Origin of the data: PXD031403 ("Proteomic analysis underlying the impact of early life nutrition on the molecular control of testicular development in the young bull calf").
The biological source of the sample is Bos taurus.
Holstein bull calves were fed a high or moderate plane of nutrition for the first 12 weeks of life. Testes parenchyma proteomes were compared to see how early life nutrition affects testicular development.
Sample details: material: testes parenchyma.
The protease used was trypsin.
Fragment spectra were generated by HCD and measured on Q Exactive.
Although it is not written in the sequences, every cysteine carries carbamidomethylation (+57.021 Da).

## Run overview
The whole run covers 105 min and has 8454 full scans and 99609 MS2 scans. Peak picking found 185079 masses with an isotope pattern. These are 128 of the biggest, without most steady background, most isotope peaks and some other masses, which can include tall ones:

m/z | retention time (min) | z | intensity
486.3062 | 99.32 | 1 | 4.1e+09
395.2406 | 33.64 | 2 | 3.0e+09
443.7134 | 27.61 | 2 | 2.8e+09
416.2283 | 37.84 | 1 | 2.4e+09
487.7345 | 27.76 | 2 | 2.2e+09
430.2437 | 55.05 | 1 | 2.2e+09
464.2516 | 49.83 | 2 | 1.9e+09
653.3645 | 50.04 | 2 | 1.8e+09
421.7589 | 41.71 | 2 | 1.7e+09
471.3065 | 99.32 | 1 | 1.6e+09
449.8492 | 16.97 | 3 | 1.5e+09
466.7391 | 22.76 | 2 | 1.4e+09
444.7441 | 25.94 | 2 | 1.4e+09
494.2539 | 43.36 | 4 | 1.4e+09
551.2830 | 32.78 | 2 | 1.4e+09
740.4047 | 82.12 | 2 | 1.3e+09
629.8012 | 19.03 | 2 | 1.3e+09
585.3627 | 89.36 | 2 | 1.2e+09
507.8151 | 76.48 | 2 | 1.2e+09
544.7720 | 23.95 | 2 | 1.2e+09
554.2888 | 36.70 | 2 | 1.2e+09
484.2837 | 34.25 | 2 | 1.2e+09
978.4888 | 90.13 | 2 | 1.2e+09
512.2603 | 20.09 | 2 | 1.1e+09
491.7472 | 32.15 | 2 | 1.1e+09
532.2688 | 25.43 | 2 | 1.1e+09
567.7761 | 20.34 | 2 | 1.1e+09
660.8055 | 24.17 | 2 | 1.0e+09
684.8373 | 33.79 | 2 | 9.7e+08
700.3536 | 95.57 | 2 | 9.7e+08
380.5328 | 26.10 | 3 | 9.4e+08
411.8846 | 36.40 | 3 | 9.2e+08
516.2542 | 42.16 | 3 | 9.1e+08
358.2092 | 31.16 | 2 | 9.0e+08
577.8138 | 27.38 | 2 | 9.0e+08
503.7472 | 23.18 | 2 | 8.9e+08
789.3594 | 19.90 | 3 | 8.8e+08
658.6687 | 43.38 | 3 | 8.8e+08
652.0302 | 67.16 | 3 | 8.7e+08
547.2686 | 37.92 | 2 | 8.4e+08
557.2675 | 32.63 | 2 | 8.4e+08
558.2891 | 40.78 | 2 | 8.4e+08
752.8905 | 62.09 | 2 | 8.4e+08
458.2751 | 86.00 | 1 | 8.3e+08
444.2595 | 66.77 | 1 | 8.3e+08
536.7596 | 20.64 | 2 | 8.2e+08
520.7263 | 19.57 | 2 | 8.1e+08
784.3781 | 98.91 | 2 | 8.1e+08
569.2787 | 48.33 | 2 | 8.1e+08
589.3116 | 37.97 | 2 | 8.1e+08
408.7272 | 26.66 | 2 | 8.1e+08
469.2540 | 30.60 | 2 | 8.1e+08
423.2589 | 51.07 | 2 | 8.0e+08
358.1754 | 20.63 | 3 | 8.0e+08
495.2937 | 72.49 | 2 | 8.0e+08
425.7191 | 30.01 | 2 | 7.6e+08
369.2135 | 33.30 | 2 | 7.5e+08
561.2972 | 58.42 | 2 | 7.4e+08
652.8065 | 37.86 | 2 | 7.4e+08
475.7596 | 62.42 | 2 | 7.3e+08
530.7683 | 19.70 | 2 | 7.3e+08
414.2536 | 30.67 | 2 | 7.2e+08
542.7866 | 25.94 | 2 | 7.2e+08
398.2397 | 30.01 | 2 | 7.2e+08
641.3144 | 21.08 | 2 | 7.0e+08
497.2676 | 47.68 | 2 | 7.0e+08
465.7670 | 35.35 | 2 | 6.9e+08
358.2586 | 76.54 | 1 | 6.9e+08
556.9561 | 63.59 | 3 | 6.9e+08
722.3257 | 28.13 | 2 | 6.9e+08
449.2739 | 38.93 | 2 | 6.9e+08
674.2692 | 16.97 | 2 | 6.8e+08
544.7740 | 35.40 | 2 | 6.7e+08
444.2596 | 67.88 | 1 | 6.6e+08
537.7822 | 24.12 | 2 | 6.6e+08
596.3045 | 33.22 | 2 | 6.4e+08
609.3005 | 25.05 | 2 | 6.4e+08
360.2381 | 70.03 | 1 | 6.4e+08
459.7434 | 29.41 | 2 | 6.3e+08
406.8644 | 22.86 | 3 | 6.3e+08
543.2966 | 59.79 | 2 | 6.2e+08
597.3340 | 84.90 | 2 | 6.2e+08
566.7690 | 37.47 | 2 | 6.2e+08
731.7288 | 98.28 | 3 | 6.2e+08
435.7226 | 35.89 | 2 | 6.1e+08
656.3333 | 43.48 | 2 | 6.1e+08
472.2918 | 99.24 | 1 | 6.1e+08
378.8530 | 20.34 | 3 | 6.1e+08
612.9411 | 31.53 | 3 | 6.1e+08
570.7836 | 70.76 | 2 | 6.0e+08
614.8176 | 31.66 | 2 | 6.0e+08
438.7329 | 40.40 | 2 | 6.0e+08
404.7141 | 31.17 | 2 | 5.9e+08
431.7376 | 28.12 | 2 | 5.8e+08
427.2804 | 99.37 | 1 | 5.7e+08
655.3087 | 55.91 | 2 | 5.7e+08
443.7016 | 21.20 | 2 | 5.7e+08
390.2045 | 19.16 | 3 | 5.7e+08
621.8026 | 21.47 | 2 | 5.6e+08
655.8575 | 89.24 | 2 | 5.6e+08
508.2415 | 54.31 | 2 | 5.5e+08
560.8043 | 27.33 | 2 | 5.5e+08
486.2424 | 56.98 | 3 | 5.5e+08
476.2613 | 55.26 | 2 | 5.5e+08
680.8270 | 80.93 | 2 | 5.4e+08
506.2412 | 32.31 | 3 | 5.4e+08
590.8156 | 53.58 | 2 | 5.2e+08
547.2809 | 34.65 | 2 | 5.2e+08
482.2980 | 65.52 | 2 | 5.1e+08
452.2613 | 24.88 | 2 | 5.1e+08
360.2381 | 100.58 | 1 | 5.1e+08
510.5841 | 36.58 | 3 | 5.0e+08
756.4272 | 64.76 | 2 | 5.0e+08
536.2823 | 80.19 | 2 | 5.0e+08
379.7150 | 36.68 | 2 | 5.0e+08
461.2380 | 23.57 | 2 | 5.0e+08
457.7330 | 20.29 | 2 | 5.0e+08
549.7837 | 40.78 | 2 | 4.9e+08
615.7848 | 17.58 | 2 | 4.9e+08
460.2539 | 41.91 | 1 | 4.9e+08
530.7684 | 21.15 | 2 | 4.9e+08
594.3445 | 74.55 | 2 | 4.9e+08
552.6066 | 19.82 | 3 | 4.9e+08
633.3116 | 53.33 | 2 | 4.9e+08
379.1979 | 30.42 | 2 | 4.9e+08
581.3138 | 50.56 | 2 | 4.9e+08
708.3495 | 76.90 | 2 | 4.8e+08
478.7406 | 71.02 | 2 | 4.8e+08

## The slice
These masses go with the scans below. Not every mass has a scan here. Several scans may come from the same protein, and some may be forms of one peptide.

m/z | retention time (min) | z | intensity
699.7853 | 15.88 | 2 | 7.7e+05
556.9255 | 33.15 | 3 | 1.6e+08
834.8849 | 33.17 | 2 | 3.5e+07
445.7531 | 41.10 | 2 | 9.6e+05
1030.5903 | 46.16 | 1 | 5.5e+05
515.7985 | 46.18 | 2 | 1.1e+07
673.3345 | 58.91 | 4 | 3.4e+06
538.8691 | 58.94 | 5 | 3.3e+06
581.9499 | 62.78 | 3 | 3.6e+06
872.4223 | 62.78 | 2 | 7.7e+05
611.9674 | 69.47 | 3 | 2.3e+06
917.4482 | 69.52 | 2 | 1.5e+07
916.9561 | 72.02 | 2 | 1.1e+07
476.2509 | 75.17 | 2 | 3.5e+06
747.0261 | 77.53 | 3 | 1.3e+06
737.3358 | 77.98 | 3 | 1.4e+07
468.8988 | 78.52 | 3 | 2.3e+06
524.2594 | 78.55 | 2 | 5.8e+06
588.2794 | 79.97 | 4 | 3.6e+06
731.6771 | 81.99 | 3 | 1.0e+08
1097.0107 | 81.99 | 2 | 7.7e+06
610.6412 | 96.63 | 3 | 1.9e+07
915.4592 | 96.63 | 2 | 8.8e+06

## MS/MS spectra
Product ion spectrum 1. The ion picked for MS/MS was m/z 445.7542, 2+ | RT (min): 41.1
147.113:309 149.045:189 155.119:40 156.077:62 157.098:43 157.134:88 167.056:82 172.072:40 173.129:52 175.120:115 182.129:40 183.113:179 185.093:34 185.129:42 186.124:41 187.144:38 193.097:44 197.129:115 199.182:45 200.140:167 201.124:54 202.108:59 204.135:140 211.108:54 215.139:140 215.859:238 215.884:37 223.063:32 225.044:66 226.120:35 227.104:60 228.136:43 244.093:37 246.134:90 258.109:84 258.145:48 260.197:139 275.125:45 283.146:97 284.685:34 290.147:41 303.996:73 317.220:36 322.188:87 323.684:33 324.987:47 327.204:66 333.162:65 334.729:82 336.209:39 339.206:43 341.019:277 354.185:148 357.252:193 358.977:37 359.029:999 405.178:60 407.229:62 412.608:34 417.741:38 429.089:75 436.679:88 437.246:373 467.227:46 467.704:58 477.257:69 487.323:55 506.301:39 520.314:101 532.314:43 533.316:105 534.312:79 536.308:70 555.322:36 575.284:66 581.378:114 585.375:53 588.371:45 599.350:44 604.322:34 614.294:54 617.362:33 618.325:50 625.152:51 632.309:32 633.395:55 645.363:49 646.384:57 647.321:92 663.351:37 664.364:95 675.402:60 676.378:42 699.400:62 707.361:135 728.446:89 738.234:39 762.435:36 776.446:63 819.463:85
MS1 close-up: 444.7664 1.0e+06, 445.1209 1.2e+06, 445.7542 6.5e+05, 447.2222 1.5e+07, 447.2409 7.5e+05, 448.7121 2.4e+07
Labelled peaks: 147.113: y1 +K, 260.197: y2 +I, 357.252: y3 +P, 520.314: y4 +Y, 633.395: y5 +I, 762.435: y6 +E, 819.463: y7 +G, 258.109: b3 +AGE
Best match: AGEIYPIK, 99%
Protein: Caspase-4 (CASP4, Q5E9C1)

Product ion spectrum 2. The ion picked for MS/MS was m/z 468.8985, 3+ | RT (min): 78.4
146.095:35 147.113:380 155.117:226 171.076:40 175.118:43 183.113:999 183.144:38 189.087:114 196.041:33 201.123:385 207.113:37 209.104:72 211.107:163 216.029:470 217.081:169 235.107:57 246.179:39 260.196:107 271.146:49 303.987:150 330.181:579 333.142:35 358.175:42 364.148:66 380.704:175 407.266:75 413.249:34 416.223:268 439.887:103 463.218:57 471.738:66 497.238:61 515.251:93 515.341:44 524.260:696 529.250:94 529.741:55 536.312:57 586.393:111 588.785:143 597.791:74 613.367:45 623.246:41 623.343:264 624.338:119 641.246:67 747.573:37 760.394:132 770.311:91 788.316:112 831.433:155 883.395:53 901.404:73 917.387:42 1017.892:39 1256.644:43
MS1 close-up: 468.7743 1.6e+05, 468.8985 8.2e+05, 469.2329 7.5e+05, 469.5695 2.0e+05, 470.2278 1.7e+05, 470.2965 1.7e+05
Labelled peaks: none made
Best match: no confident match

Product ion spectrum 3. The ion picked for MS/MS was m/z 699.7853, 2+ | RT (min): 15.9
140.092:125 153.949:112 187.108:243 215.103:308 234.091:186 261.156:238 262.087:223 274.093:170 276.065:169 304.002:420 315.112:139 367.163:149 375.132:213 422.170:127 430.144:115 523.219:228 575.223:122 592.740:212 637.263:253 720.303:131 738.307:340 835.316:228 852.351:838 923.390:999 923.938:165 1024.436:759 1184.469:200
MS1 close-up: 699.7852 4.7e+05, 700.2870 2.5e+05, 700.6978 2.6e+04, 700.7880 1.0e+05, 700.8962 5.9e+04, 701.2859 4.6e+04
Labelled peaks: 422.170: y3 +CN[+0.9840]K, 523.219: y4 +T, 637.263: y5 +N, 738.307: y6 +T, 852.351: y7 +N, 923.390: y8 +A, 1024.436: y9 +T, 1184.469: y10 +C, 592.740: y10^2, 215.103: b2 +VD, 375.132: b3 +C, 720.303: y6-H2O, 187.108: a2, 234.091: internal CT-CO, 262.087: internal CT, 276.065: internal DC
Best match: VDCTANTNTCN[+0.9840]K, 95%
Protein: Protein disulfide-isomerase A3 (PDIA3, P38657)

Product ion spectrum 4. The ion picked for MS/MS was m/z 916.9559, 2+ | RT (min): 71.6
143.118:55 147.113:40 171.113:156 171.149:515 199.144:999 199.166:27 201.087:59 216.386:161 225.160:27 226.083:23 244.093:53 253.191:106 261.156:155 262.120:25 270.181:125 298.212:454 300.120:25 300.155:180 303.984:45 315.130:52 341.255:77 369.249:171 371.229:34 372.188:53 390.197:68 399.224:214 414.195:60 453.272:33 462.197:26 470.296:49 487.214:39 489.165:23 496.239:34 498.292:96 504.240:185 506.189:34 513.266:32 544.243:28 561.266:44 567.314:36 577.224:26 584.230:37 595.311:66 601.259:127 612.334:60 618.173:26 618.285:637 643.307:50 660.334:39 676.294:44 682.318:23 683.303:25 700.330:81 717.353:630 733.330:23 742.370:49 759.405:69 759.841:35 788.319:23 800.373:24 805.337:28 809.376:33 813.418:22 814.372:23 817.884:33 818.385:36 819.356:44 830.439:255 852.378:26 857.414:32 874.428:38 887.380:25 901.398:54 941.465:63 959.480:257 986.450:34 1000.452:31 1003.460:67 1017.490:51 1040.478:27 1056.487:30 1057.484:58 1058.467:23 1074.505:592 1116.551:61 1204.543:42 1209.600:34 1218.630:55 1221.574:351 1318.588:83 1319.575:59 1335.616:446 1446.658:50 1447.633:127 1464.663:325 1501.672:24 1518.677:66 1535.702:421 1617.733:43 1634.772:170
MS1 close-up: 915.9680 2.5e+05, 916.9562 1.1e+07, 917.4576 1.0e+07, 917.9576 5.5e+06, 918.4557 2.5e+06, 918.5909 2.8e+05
Labelled peaks: 147.113: y1 +K, 261.156: y2 +N, 390.197: y3 +E, 504.240: y4 +N, 618.285: y5 +N, 717.353: y6 +V, 830.439: y7 +I, 959.480: y8 +E, 1074.505: y9 +D, 1221.574: y10 +F, 1335.616: y11 +N, 1464.663: y12 +E, 1535.702: y13 +A, 1634.772: y14 +V, 817.884: y14^2, 199.144: b2 +VV, 298.212: b3 +V, 369.249: b4 +A, 498.292: b5 +E, 612.334: b6 +N, 759.405: b7 +F, 874.428: b8 +D, 1116.551: b10 +EI, 372.188: y3-H2O, 487.214: y4-NH3, 601.259: y5-NH3, 700.330: y6-NH3, 813.418: y7-NH3, 941.465: y8-H2O, 1056.487: y9-H2O, 1057.484: y9-NH3, 1204.543: y10-NH3, 1318.588: y11-NH3, 1446.658: y12-H2O, 1447.633: y12-NH3, 1518.677: y13-NH3, 759.841: y13-NH3^2, 1617.733: y14-NH3, 809.376: y14-NH3^2, 595.311: b6-NH3, 742.370: b7-NH3, 986.450: b9-NH3, 171.149: a2, 341.255: a4, 470.296: a5, 143.118: internal VA-CO, 171.113: internal VA, 201.087: internal AE, 226.083: internal EN-H2O, 244.093: internal EN, 262.120: internal NF, 270.181: internal VVA, 300.155: internal VAE, 315.130: internal AEN, 399.224: internal VVAE, 414.195: internal VAEN, 462.197: internal AENF, 506.189: internal ENFD, 818.385: y14^2 isotope
Best match: VVVAENFDEIVNNENK, 99%
Protein: Protein disulfide-isomerase A3 (PDIA3, P38657)

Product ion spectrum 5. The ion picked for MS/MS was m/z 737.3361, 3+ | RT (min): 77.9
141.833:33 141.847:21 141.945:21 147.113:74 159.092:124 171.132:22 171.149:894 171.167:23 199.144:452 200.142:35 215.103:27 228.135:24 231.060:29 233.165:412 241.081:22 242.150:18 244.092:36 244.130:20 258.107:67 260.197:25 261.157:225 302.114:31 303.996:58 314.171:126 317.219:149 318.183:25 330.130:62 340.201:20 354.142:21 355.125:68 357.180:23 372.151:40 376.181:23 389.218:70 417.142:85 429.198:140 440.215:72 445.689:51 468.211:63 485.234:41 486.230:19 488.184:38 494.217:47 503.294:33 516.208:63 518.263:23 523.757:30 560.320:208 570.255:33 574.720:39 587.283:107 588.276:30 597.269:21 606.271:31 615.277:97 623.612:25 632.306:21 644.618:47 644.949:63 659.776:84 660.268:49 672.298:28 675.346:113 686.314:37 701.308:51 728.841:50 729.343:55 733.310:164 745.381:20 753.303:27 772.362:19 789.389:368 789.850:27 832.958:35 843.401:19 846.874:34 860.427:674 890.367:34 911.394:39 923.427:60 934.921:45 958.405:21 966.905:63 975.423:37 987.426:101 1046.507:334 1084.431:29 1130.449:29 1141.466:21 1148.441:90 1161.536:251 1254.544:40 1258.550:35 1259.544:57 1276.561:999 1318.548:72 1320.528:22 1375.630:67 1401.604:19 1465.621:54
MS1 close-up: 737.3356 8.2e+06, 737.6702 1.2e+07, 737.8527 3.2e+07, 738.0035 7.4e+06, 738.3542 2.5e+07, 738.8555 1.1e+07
Labelled peaks: none made
Best match: unassigned

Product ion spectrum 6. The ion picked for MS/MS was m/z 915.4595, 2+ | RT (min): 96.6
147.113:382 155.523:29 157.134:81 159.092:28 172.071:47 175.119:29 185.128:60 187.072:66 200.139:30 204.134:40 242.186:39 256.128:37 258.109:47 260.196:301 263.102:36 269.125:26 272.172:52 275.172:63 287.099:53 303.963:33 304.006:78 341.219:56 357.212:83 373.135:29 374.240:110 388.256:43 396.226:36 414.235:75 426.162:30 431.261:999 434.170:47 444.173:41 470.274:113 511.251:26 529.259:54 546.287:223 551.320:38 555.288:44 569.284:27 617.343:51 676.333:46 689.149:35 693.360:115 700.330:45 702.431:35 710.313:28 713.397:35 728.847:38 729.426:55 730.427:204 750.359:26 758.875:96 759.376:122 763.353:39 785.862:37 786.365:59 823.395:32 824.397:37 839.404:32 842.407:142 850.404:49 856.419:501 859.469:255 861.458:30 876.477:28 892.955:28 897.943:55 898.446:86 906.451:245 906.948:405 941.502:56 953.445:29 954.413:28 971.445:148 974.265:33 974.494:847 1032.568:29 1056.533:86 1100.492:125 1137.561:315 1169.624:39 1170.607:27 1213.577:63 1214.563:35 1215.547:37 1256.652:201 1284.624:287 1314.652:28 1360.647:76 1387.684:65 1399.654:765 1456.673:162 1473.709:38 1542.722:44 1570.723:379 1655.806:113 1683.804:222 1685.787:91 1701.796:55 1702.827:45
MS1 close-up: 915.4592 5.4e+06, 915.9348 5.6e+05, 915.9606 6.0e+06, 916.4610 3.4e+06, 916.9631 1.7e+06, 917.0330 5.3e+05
Labelled peaks: 147.113: y1 +K, 260.196: y2 +L, 374.240: y3 +N, 431.261: y4 +G, 546.287: y5 +D, 693.360: y6 +F, 856.419: y7 +Y, 971.445: y8 +D, 1100.492: y9 +E, 1213.577: y10 +L, 1360.647: y11 +F, 758.875: y12^2 +R, 823.395: y13^2 +E, 185.128: b2 +AL, 470.274: b4 +ER, 617.343: b5 +F, 730.427: b6 +L, 859.469: b7 +E, 974.494: b8 +D, 1137.561: b9 +Y, 569.284: b9^2, 1284.624: b10 +F, 1399.654: b11 +D, 700.330: b11^2, 1456.673: b12 +G, 728.847: b12^2, 1570.723: b13 +N, 785.862: b13^2, 1683.804: b14 +L, 842.407: b14^2, 242.186: y2-H2O, 357.212: y3-NH3, 414.235: y4-NH3, 529.259: y5-NH3, 676.333: y6-NH3, 839.404: y7-NH3, 953.445: y8-H2O, 954.413: y8-NH3, 750.359: y12-NH3^2, 713.397: b6-NH3, 157.134: a2, 702.431: a6, 1542.722: a13, 1655.806: a14, 906.451: prec-H2O^2, 906.948: prec-NH3^2, 172.071: internal GN, 263.102: internal FD, 287.099: internal DGN, 434.170: internal FDGN, 759.376: y12^2 isotope, 786.365: b13^2 isotope
Best match: ALERFLEDYFDGNLK, 99%
Protein: Protein disulfide-isomerase A3 (PDIA3, P38657)

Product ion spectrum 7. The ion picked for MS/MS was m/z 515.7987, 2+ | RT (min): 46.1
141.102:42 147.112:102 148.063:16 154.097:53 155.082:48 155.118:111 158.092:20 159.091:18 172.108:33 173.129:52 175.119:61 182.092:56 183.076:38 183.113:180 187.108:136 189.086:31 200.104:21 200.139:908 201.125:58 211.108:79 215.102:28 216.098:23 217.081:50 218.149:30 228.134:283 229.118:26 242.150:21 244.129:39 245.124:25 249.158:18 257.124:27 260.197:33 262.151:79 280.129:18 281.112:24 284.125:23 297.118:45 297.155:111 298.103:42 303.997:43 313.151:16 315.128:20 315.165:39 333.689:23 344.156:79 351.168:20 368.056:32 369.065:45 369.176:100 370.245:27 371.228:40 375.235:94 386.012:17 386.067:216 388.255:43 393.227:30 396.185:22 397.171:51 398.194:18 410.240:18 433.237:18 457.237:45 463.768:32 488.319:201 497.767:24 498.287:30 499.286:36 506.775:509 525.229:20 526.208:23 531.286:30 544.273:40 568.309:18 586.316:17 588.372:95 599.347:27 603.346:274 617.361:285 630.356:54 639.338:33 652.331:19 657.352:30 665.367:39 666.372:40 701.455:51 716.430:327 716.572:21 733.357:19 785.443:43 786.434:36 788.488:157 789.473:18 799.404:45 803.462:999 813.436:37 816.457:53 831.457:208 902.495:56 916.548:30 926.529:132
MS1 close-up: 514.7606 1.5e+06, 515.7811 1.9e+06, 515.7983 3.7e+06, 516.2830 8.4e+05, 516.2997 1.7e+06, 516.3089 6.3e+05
Labelled peaks: 147.112: y1 +K, 260.197: y2 +L, 388.255: y3 +Q, 603.346: y5 +SQ, 716.430: y6 +L, 803.462: y7 +S, 916.548: y8 +L, 228.134: b2 +NL, 315.165: b3 +S, 370.245: y3-H2O, 371.228: y3-NH3, 499.286: y4-NH3, 586.316: y5-NH3, 786.434: y7-NH3, 393.227: y7-H2O^2, 211.108: b2-NH3, 297.155: b3-H2O, 410.240: b4-H2O, 200.139: a2, 173.129: internal LS-CO, 183.113: internal LS-H2O, 201.125: internal LS, 216.098: internal SQ, 242.150: internal QL, 257.124: internal QQ, 344.156: internal SQQ, 457.237: internal LSQQ
Best match: NLSLSQQLK, 99%
Protein: PGM2 protein (PGM2, A6QQ11)
Probably co-isolated: QADVELLSR [z=2] - 175.119: y1, 200.104: b2, 262.151: y2, 315.128: b3, 375.235: y3, 488.319: y4, 617.361: y5, 831.457: y7, 902.495: y8

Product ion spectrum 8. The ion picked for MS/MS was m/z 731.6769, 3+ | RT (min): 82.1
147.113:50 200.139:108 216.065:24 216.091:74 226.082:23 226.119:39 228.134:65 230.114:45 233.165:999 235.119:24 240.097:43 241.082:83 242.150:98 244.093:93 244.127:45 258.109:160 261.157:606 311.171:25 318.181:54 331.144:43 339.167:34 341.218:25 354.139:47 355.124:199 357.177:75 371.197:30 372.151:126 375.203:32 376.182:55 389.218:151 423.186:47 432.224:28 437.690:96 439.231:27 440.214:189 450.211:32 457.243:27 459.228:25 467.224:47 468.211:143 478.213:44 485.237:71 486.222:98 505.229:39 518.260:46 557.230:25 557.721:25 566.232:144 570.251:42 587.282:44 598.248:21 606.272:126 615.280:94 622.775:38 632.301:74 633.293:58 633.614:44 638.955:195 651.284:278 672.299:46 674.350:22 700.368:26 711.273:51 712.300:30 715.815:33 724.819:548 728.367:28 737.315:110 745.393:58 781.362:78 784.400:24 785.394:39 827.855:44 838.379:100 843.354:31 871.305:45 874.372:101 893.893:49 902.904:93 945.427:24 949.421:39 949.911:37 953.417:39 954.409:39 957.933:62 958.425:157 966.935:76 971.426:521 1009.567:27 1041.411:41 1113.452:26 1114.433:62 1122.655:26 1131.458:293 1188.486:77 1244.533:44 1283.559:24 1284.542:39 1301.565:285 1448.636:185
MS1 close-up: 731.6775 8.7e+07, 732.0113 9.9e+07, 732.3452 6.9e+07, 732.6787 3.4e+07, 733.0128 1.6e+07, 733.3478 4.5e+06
Labelled peaks: 147.113: y1 +K, 376.182: y3 +DN, 505.229: y4 +E, 606.272: y5 +T, 737.315: y6 +M, 874.372: y7 +H, 437.690: y7^2, 971.426: y8 +P, 486.222: y8^2, 1131.458: y9 +C, 566.232: y9^2, 1244.533: y10 +I, 622.775: y10^2, 1301.565: y11 +G, 651.284: y11^2, 1448.636: y12 +F, 724.819: y12^2, 781.362: y13^2 +I, 838.379: y14^2 +N, 902.904: y15^2 +E, 261.157: b2 +FI, 389.218: b3 +Q, 518.260: b4 +E, 632.301: b5 +N, 745.393: b6 +I, 966.935: b16^2, 244.127: y2-NH3, 953.417: y8-H2O, 954.409: y8-NH3, 1113.452: y9-H2O, 1114.433: y9-NH3, 557.230: y9-H2O^2, 557.721: y9-NH3^2, 1283.559: y11-H2O, 1284.542: y11-NH3, 715.815: y12-H2O^2, 893.893: y15-H2O^2, 615.280: b5-NH3, 728.367: b6-NH3, 957.933: b16-H2O^2, 958.425: b16-NH3^2, 233.165: a2, 200.139: internal NI-CO, 226.082: internal EN-H2O, 228.134: internal NI, 230.114: internal QE-CO, 235.119: internal PH, 240.097: internal QE-H2O, 242.150: internal IQ, 244.093: internal EN, 258.109: internal QE, 318.181: internal IFG, 331.144: internal GIC, 339.167: internal ENI-H2O, 354.139: internal QEN-H2O, 357.177: internal ENI, 372.151: internal QEN, 375.203: internal NIF, 432.224: internal NIFG, 478.213: internal FGIC, 485.237: internal IQEN, 711.273: internal PHMTED
Best match: FIQENIFGICPHMTEDNK, 99%
Protein: Protein disulfide-isomerase A3 (PDIA3, P38657)

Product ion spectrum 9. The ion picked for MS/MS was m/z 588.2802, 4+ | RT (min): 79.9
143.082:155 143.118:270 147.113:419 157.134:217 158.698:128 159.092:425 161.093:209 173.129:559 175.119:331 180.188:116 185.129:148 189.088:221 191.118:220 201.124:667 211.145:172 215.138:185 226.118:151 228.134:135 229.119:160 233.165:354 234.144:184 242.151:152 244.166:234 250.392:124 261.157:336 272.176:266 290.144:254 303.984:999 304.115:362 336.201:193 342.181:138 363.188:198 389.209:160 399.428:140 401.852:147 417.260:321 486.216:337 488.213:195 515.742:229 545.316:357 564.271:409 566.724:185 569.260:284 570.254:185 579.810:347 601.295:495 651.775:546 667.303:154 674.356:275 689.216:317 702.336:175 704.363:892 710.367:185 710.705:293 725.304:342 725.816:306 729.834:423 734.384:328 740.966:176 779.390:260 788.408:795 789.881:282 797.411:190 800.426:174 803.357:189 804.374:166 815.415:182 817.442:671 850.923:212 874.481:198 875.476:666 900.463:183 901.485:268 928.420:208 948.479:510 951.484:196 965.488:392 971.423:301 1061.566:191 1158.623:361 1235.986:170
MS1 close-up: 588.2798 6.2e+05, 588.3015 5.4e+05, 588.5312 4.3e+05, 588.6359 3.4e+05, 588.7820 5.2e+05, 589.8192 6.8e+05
Labelled peaks: none made
Best match: unassigned

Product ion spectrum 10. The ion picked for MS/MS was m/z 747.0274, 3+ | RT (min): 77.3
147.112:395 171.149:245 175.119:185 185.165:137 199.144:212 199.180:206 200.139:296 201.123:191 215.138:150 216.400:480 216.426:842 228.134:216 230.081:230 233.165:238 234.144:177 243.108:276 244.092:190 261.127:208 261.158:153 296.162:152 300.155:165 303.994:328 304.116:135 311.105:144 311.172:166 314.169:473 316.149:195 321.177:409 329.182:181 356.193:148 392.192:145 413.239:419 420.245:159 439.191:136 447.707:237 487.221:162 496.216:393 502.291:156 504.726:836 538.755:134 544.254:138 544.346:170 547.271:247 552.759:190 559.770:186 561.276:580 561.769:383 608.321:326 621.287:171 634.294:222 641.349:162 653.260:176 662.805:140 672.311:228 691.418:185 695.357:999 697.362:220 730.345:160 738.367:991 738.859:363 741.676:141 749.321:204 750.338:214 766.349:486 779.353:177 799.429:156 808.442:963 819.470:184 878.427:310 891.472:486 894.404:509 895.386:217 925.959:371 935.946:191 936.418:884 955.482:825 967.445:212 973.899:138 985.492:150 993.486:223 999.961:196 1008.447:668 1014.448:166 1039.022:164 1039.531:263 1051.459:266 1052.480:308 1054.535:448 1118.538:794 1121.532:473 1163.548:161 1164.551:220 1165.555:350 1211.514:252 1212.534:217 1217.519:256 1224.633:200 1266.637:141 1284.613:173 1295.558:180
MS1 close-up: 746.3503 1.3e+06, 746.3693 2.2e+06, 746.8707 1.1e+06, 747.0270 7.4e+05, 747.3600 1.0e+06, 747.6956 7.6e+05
Labelled peaks: 147.112: y1 +K, 234.144: y2 +S, 321.177: y3 +S, 420.245: y4 +V, 608.321: y6 +ST, 695.357: y7 +S, 808.442: y8 +L, 955.482: y9 +M[+15.9949], 1118.538: y10 +Y, 559.770: y10^2, 243.108: b2 +NQ, 653.260: b6, 766.349: b7 +L, 894.404: b8 +Q, 447.707: b8^2, 1008.447: b9 +N, 504.726: b9^2, 1121.532: b10 +L, 561.276: b10^2, 891.472: y9-CH4SO, 1054.535: y10-CH4SO, 749.321: b7-NH3, 439.191: b8-NH3^2, 496.216: b9-NH3^2, 552.759: b10-NH3^2, 634.294: b11-NH3^2, 356.193: internal LQN
Best match: NQDHSALQNLYM[+15.9949]LSSTVSSK, 99%
Protein: PGM2 protein (PGM2, A6QQ11)

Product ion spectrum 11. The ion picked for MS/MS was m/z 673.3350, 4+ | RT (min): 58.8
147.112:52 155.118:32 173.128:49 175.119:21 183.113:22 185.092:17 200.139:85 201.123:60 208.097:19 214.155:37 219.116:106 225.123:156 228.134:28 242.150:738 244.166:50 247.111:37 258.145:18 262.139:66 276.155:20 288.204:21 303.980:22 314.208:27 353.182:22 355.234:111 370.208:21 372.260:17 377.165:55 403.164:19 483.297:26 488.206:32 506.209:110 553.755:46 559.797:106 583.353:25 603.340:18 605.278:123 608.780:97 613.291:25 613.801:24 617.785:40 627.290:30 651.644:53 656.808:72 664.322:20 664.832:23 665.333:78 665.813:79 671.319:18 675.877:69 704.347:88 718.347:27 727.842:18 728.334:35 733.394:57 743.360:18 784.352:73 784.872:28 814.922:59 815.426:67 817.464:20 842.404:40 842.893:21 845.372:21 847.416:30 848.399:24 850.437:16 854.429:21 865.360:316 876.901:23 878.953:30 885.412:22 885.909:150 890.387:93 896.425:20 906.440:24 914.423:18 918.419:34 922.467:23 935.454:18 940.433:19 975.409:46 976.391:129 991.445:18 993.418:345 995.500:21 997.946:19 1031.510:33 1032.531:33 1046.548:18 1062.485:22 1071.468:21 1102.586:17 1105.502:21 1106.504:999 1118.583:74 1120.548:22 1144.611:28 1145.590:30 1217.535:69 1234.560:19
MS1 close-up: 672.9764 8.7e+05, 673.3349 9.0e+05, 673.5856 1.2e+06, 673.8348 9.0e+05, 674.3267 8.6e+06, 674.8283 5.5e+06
Labelled peaks: 147.112: y1 +K, 583.353: y5, 675.877: y13^2, 733.394: y14^2 +D, 814.922: y15^2 +Y, 850.437: y16^2 +A, 878.953: y17^2 +G, 922.467: y18^2 +S, 718.347: b6, 991.445: b9 +ESG, 1062.485: b10 +A, 997.946: b19^2, 815.426: y15^2 isotope
Best match: IFRDGEESGAYDGPRTADGIVSHLK, 90%
Protein: Protein disulfide-isomerase A3 (PDIA3, P38657)

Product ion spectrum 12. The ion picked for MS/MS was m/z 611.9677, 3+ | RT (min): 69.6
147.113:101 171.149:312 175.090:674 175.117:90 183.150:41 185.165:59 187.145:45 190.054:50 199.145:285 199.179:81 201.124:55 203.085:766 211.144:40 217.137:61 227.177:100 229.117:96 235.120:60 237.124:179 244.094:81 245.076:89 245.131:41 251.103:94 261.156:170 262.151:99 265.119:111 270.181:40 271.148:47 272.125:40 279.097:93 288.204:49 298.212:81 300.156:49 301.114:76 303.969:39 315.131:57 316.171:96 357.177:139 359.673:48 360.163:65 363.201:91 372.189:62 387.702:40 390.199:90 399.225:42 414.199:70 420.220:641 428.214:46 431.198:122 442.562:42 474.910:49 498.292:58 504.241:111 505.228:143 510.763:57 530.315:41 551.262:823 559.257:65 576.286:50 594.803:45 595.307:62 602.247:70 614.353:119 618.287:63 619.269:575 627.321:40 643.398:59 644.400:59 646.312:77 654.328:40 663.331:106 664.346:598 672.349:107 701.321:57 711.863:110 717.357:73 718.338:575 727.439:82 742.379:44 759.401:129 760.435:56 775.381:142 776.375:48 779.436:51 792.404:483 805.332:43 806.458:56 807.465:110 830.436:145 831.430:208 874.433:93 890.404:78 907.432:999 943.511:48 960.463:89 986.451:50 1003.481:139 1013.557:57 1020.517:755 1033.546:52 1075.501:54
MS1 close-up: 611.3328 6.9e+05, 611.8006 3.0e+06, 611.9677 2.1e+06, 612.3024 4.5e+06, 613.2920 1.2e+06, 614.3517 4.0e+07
Against scan 4, this peptide measures about 0.98 Da heavier. The peaks in common include that scan's b2, b3, b5, b7, b8, y1, y2 and y3. Moved by the same mass: that scan's y4 to 505.228, y5 to 619.269, y6 to 718.338, y7 to 831.430, y8 to 960.463.
Labelled peaks: 147.113: y1 +K, 261.156: y2 +N, 390.199: y3 +E, 505.228: y4 +N[+0.9840], 619.269: y5 +N, 718.338: y6 +V, 359.673: y6^2, 831.430: y7 +I, 960.463: y8 +E, 1075.501: y9 +D, 199.145: b2 +VV, 298.212: b3 +V, 498.292: b5 +AE, 759.401: b7 +NF, 874.433: b8 +D, 1003.481: b9 +E, 372.189: y3-H2O, 602.247: y5-NH3, 595.307: b6-NH3, 742.379: b7-NH3, 986.451: b9-NH3, 171.149: a2, 270.181: internal VVA, 300.156: internal VAE, 315.131: internal AEN, 399.225: internal VVAE, 414.199: internal VAEN
Best match: VVVAENFDEIVNN[+0.9840]ENK, 85% / VVVAENFDEIVN[+0.9840]NENK, 10%
Same sequence; the site is what is uncertain.
Protein: Protein disulfide-isomerase A3 (PDIA3, P38657)

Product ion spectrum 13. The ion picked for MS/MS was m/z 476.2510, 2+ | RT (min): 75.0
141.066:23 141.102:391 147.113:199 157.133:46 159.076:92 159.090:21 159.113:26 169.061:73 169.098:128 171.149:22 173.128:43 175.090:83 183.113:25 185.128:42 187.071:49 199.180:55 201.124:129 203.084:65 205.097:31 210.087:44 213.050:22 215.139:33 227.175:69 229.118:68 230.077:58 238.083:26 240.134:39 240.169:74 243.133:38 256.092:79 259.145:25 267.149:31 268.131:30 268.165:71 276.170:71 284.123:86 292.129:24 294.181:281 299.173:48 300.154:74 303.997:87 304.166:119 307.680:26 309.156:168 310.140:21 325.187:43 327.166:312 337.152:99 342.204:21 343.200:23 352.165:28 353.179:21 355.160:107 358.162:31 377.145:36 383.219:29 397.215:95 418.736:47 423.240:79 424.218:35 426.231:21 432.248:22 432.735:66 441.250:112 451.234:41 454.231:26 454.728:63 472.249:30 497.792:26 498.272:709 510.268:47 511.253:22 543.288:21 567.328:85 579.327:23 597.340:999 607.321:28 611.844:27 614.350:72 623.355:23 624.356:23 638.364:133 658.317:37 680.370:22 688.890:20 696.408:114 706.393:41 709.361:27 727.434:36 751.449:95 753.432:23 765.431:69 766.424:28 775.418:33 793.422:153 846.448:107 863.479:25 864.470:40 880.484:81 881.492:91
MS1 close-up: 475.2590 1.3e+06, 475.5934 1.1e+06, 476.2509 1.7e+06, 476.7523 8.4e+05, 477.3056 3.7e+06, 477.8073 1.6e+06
Labelled peaks: 147.113: y1 +K, 294.181: y2 +F, 441.250: y3 +F, 498.272: y4 +G, 597.340: y5 +V, 299.173: y5^2, 696.408: y6 +V, 765.431: y7 +S[-18.0106], 383.219: y7^2, 418.736: y8^2 +A, 187.071: b2 +DA, 256.092: b3 +S[-18.0106], 355.160: b4 +V, 454.231: b5 +V, 511.253: b6 +G, 658.317: b7 +F, 276.170: y2-H2O, 423.240: y3-H2O, 169.061: b2-H2O, 238.083: b3-H2O, 337.152: b4-H2O, 159.076: a2, 327.166: a4, 141.066: internal AS[-18.0106], 141.102: internal S[-18.0106]V-CO, 169.098: internal S[-18.0106]V, 205.097: internal GF, 240.134: internal AS[-18.0106]V, 268.165: internal S[-18.0106]VV, 304.166: internal VGF, 325.187: internal S[-18.0106]VVG, 352.165: internal GFF, 451.234: internal VGFF
Best match: DAS[-18.0106]VVGFFK, 85%
Protein: Protein disulfide-isomerase A3 (PDIA3, P38657)

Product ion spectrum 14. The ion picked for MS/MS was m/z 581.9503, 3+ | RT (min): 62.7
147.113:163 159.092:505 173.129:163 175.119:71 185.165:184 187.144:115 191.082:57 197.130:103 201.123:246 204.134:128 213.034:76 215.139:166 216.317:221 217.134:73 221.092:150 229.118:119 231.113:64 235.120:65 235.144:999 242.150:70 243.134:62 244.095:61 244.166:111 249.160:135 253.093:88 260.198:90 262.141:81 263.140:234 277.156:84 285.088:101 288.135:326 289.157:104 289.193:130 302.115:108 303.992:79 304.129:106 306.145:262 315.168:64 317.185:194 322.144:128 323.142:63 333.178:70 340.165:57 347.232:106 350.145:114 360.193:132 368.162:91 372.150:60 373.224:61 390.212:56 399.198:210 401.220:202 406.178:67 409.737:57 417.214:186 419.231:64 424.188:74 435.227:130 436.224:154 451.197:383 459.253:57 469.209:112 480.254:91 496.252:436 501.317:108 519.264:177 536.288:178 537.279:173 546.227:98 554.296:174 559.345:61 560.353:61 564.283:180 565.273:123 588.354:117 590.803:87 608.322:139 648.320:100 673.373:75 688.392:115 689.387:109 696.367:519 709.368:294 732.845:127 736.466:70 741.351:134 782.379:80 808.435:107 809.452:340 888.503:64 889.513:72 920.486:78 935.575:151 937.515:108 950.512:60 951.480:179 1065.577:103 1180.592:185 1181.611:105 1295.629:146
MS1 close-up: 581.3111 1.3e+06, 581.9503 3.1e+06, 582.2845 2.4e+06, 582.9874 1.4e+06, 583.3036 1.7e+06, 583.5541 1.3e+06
Labelled peaks: 147.113: y1 +K, 262.141: y2 +D, 399.198: y3 +H, 496.252: y4 +P, 696.367: y6 +IS, 809.452: y7 +I, 937.515: y8 +Q, 1065.577: y10 +GA, 1180.592: y11 +N[+0.9840], 590.803: y11^2, 1295.629: y12 +D, 648.320: y12^2, 741.351: y13^2 +W, 263.140: b2 +VY, 565.273: y5-H2O, 920.486: y8-NH3, 546.227: b4-H2O, 732.845: b13-H2O^2, 235.144: a2, 244.095: internal N[+0.9840]GA, 350.145: internal PHD, 372.150: internal N[+0.9840]GAQ, 159.092: immonium W
Best match: VYWDN[+0.9840]GAQIISPHDK, 98%
Protein: PGM2 protein (PGM2, A6QQ11)

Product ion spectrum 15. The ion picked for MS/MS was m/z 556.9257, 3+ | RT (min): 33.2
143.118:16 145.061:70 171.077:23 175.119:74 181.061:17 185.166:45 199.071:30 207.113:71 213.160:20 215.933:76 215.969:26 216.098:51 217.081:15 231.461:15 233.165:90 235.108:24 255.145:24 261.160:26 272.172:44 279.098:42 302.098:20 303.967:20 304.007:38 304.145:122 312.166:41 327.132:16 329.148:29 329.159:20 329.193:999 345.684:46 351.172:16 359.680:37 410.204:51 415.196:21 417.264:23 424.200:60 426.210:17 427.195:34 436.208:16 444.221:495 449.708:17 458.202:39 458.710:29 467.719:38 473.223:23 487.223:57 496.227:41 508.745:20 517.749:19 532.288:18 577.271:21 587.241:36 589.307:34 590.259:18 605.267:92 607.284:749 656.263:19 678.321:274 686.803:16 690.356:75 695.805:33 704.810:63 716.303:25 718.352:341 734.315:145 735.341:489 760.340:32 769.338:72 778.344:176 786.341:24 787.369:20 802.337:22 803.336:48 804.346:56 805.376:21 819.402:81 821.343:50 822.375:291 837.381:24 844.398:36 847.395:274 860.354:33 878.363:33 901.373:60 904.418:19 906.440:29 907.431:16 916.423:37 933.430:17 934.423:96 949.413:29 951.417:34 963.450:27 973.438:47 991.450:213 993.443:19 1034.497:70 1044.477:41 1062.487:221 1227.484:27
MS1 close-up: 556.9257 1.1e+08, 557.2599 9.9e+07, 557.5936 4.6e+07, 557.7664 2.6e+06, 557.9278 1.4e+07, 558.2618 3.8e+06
Compared with scan 11, this peptide measures about 1021.56 Da lighter. Shared peaks include that scan's b6, b9 and b10. Shifted by that mass, divided by the ion's charge: scan 11's y15^2 to 304.145 (y5^2 here).
Labelled peaks: 175.119: y1 +R, 272.172: y2 +P, 329.193: y3 +G, 444.221: y4 +D, 607.284: y5 +Y, 304.145: y5^2, 678.321: y6 +A, 735.341: y7 +G, 822.375: y8 +S, 951.417: y9 +E, 704.810: y13^2, 778.344: y14^2 +F, 261.160: b2 +IF, 417.264: b3 +R, 532.288: b4 +D, 589.307: b5 +G, 718.352: b6 +E, 359.680: b6^2, 847.395: b7 +E, 424.200: b7^2, 934.423: b8 +S, 467.719: b8^2, 991.450: b9 +G, 496.227: b9^2, 1062.487: b10 +A, 255.145: y2-NH3, 312.166: y3-NH3, 426.210: y4-H2O, 427.195: y4-NH3, 590.259: y5-NH3, 695.805: y13-H2O^2, 769.338: y14-H2O^2, 415.196: b7-H2O^2, 916.423: b8-H2O, 458.710: b8-H2O^2, 973.438: b9-H2O, 487.223: b9-H2O^2, 1044.477: b10-H2O, 233.165: a2, 690.356: a6, 819.402: a7, 963.450: a9, 1034.497: a10, 145.061: internal SG, 199.071: internal ES-H2O, 207.113: internal AY-CO, 216.098: internal SGA, 217.081: internal ES, 235.108: internal AY, 279.098: internal YD, 302.098: internal DGE, 329.159: internal RDG, 458.202: internal RDGE
Best match: IFRDGEESGAYDGPR, 99%
Protein: Protein disulfide-isomerase A3 (PDIA3, P38657)

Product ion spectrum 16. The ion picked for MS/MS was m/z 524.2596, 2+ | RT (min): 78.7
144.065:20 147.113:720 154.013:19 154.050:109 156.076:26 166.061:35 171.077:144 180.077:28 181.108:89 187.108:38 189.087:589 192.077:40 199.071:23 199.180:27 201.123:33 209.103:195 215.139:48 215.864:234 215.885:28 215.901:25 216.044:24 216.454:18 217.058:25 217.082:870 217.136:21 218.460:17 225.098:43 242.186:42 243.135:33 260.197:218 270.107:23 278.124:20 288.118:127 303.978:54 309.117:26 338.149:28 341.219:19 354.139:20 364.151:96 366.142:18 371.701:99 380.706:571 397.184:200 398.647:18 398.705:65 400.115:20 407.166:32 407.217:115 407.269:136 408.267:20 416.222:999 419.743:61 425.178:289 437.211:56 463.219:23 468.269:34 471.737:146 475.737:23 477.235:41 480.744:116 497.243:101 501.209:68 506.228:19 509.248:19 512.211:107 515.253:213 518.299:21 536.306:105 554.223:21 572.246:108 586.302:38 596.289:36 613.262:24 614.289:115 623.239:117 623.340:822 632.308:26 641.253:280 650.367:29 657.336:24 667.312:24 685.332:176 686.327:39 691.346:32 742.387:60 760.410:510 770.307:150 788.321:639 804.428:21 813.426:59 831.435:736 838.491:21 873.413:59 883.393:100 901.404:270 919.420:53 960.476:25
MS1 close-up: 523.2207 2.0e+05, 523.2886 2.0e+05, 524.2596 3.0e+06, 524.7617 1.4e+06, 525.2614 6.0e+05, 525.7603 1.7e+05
Labelled peaks: 147.113: y1 +K, 260.197: y2 +L, 407.269: y3 +F, 536.306: y4 +E, 623.340: y5 +S, 380.706: y6^2 +H, 831.435: y7 +A, 416.222: y7^2, 960.476: y8 +E, 480.744: y8^2, 217.082: b2 +SE, 288.118: b3 +A, 425.178: b4 +H, 512.211: b5 +S, 641.253: b6 +E, 788.321: b7 +F, 901.404: b8 +L, 242.186: y2-H2O, 518.299: y4-H2O, 742.387: y6-H2O, 371.701: y6-H2O^2, 813.426: y7-H2O, 407.217: y7-H2O^2, 471.737: y8-H2O^2, 199.071: b2-H2O, 270.107: b3-H2O, 407.166: b4-H2O, 623.239: b6-H2O, 770.307: b7-H2O, 883.393: b8-H2O, 189.087: a2, 397.184: a4, 613.262: a6, 873.413: a8, 515.253: prec-H2O^2, 181.108: internal AH-CO, 209.103: internal AH, 225.098: internal HS, 338.149: internal EAH, 354.139: internal HSE, 364.151: internal SEF, 477.235: internal SEFL, 501.209: internal HSEF
Best match: SEAHSEFLK, 99%
Protein: Protein disulfide-isomerase A3 (PDIA3, P38657)

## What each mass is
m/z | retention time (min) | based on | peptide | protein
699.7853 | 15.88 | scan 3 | VDCTANTNTCN[+0.9840]K | PDIA3
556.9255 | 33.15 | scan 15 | IFRDGEESGAYDGPR | PDIA3
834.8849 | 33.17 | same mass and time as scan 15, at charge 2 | IFRDGEESGAYDGPR | PDIA3
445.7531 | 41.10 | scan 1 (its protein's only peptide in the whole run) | AGEIYPIK | CASP4 (rests on one peptide)
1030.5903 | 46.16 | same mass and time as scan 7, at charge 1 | NLSLSQQLK | PGM2
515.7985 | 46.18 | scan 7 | NLSLSQQLK | PGM2
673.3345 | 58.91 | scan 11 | IFRDGEESGAYDGPRTADGIVSHLK | PDIA3
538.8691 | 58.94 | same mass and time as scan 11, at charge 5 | IFRDGEESGAYDGPRTADGIVSHLK | PDIA3
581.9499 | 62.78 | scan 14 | VYWDN[+0.9840]GAQIISPHDK | PGM2
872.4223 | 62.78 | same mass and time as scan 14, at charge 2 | VYWDN[+0.9840]GAQIISPHDK | PGM2
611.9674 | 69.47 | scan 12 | VVVAENFDEIVNN[+0.9840]ENK (site uncertain) | PDIA3
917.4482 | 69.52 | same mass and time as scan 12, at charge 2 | VVVAENFDEIVNN[+0.9840]ENK (site uncertain) | PDIA3
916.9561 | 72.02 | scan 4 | VVVAENFDEIVNNENK | PDIA3
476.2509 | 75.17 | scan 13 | DAS[-18.0106]VVGFFK | PDIA3
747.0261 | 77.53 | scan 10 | NQDHSALQNLYM[+15.9949]LSSTVSSK | PGM2
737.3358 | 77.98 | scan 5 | no label | -
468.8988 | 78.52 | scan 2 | no label | -
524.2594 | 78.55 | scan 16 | SEAHSEFLK | PDIA3
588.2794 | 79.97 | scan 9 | no label | -
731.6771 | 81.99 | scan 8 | FIQENIFGICPHMTEDNK | PDIA3
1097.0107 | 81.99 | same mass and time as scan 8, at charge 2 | FIQENIFGICPHMTEDNK | PDIA3
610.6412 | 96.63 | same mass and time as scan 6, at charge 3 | ALERFLEDYFDGNLK | PDIA3
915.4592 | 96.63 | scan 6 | ALERFLEDYFDGNLK | PDIA3

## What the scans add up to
- Scans 3, 4, 6, 8, 11, 12, 13, 15 and 16: 8 peptides of Protein disulfide-isomerase A3 (PDIA3, P38657). These scans cover residues 83-94, 105-129, 153-161, 165-173, 235-252, 348-362 and 380-395 of its 505 residues.
- Scans 7, 10 and 14: 3 peptides of PGM2 protein (PGM2, A6QQ11). These scans cover residues 191-205, 378-397 and 473-481 of its 627 residues.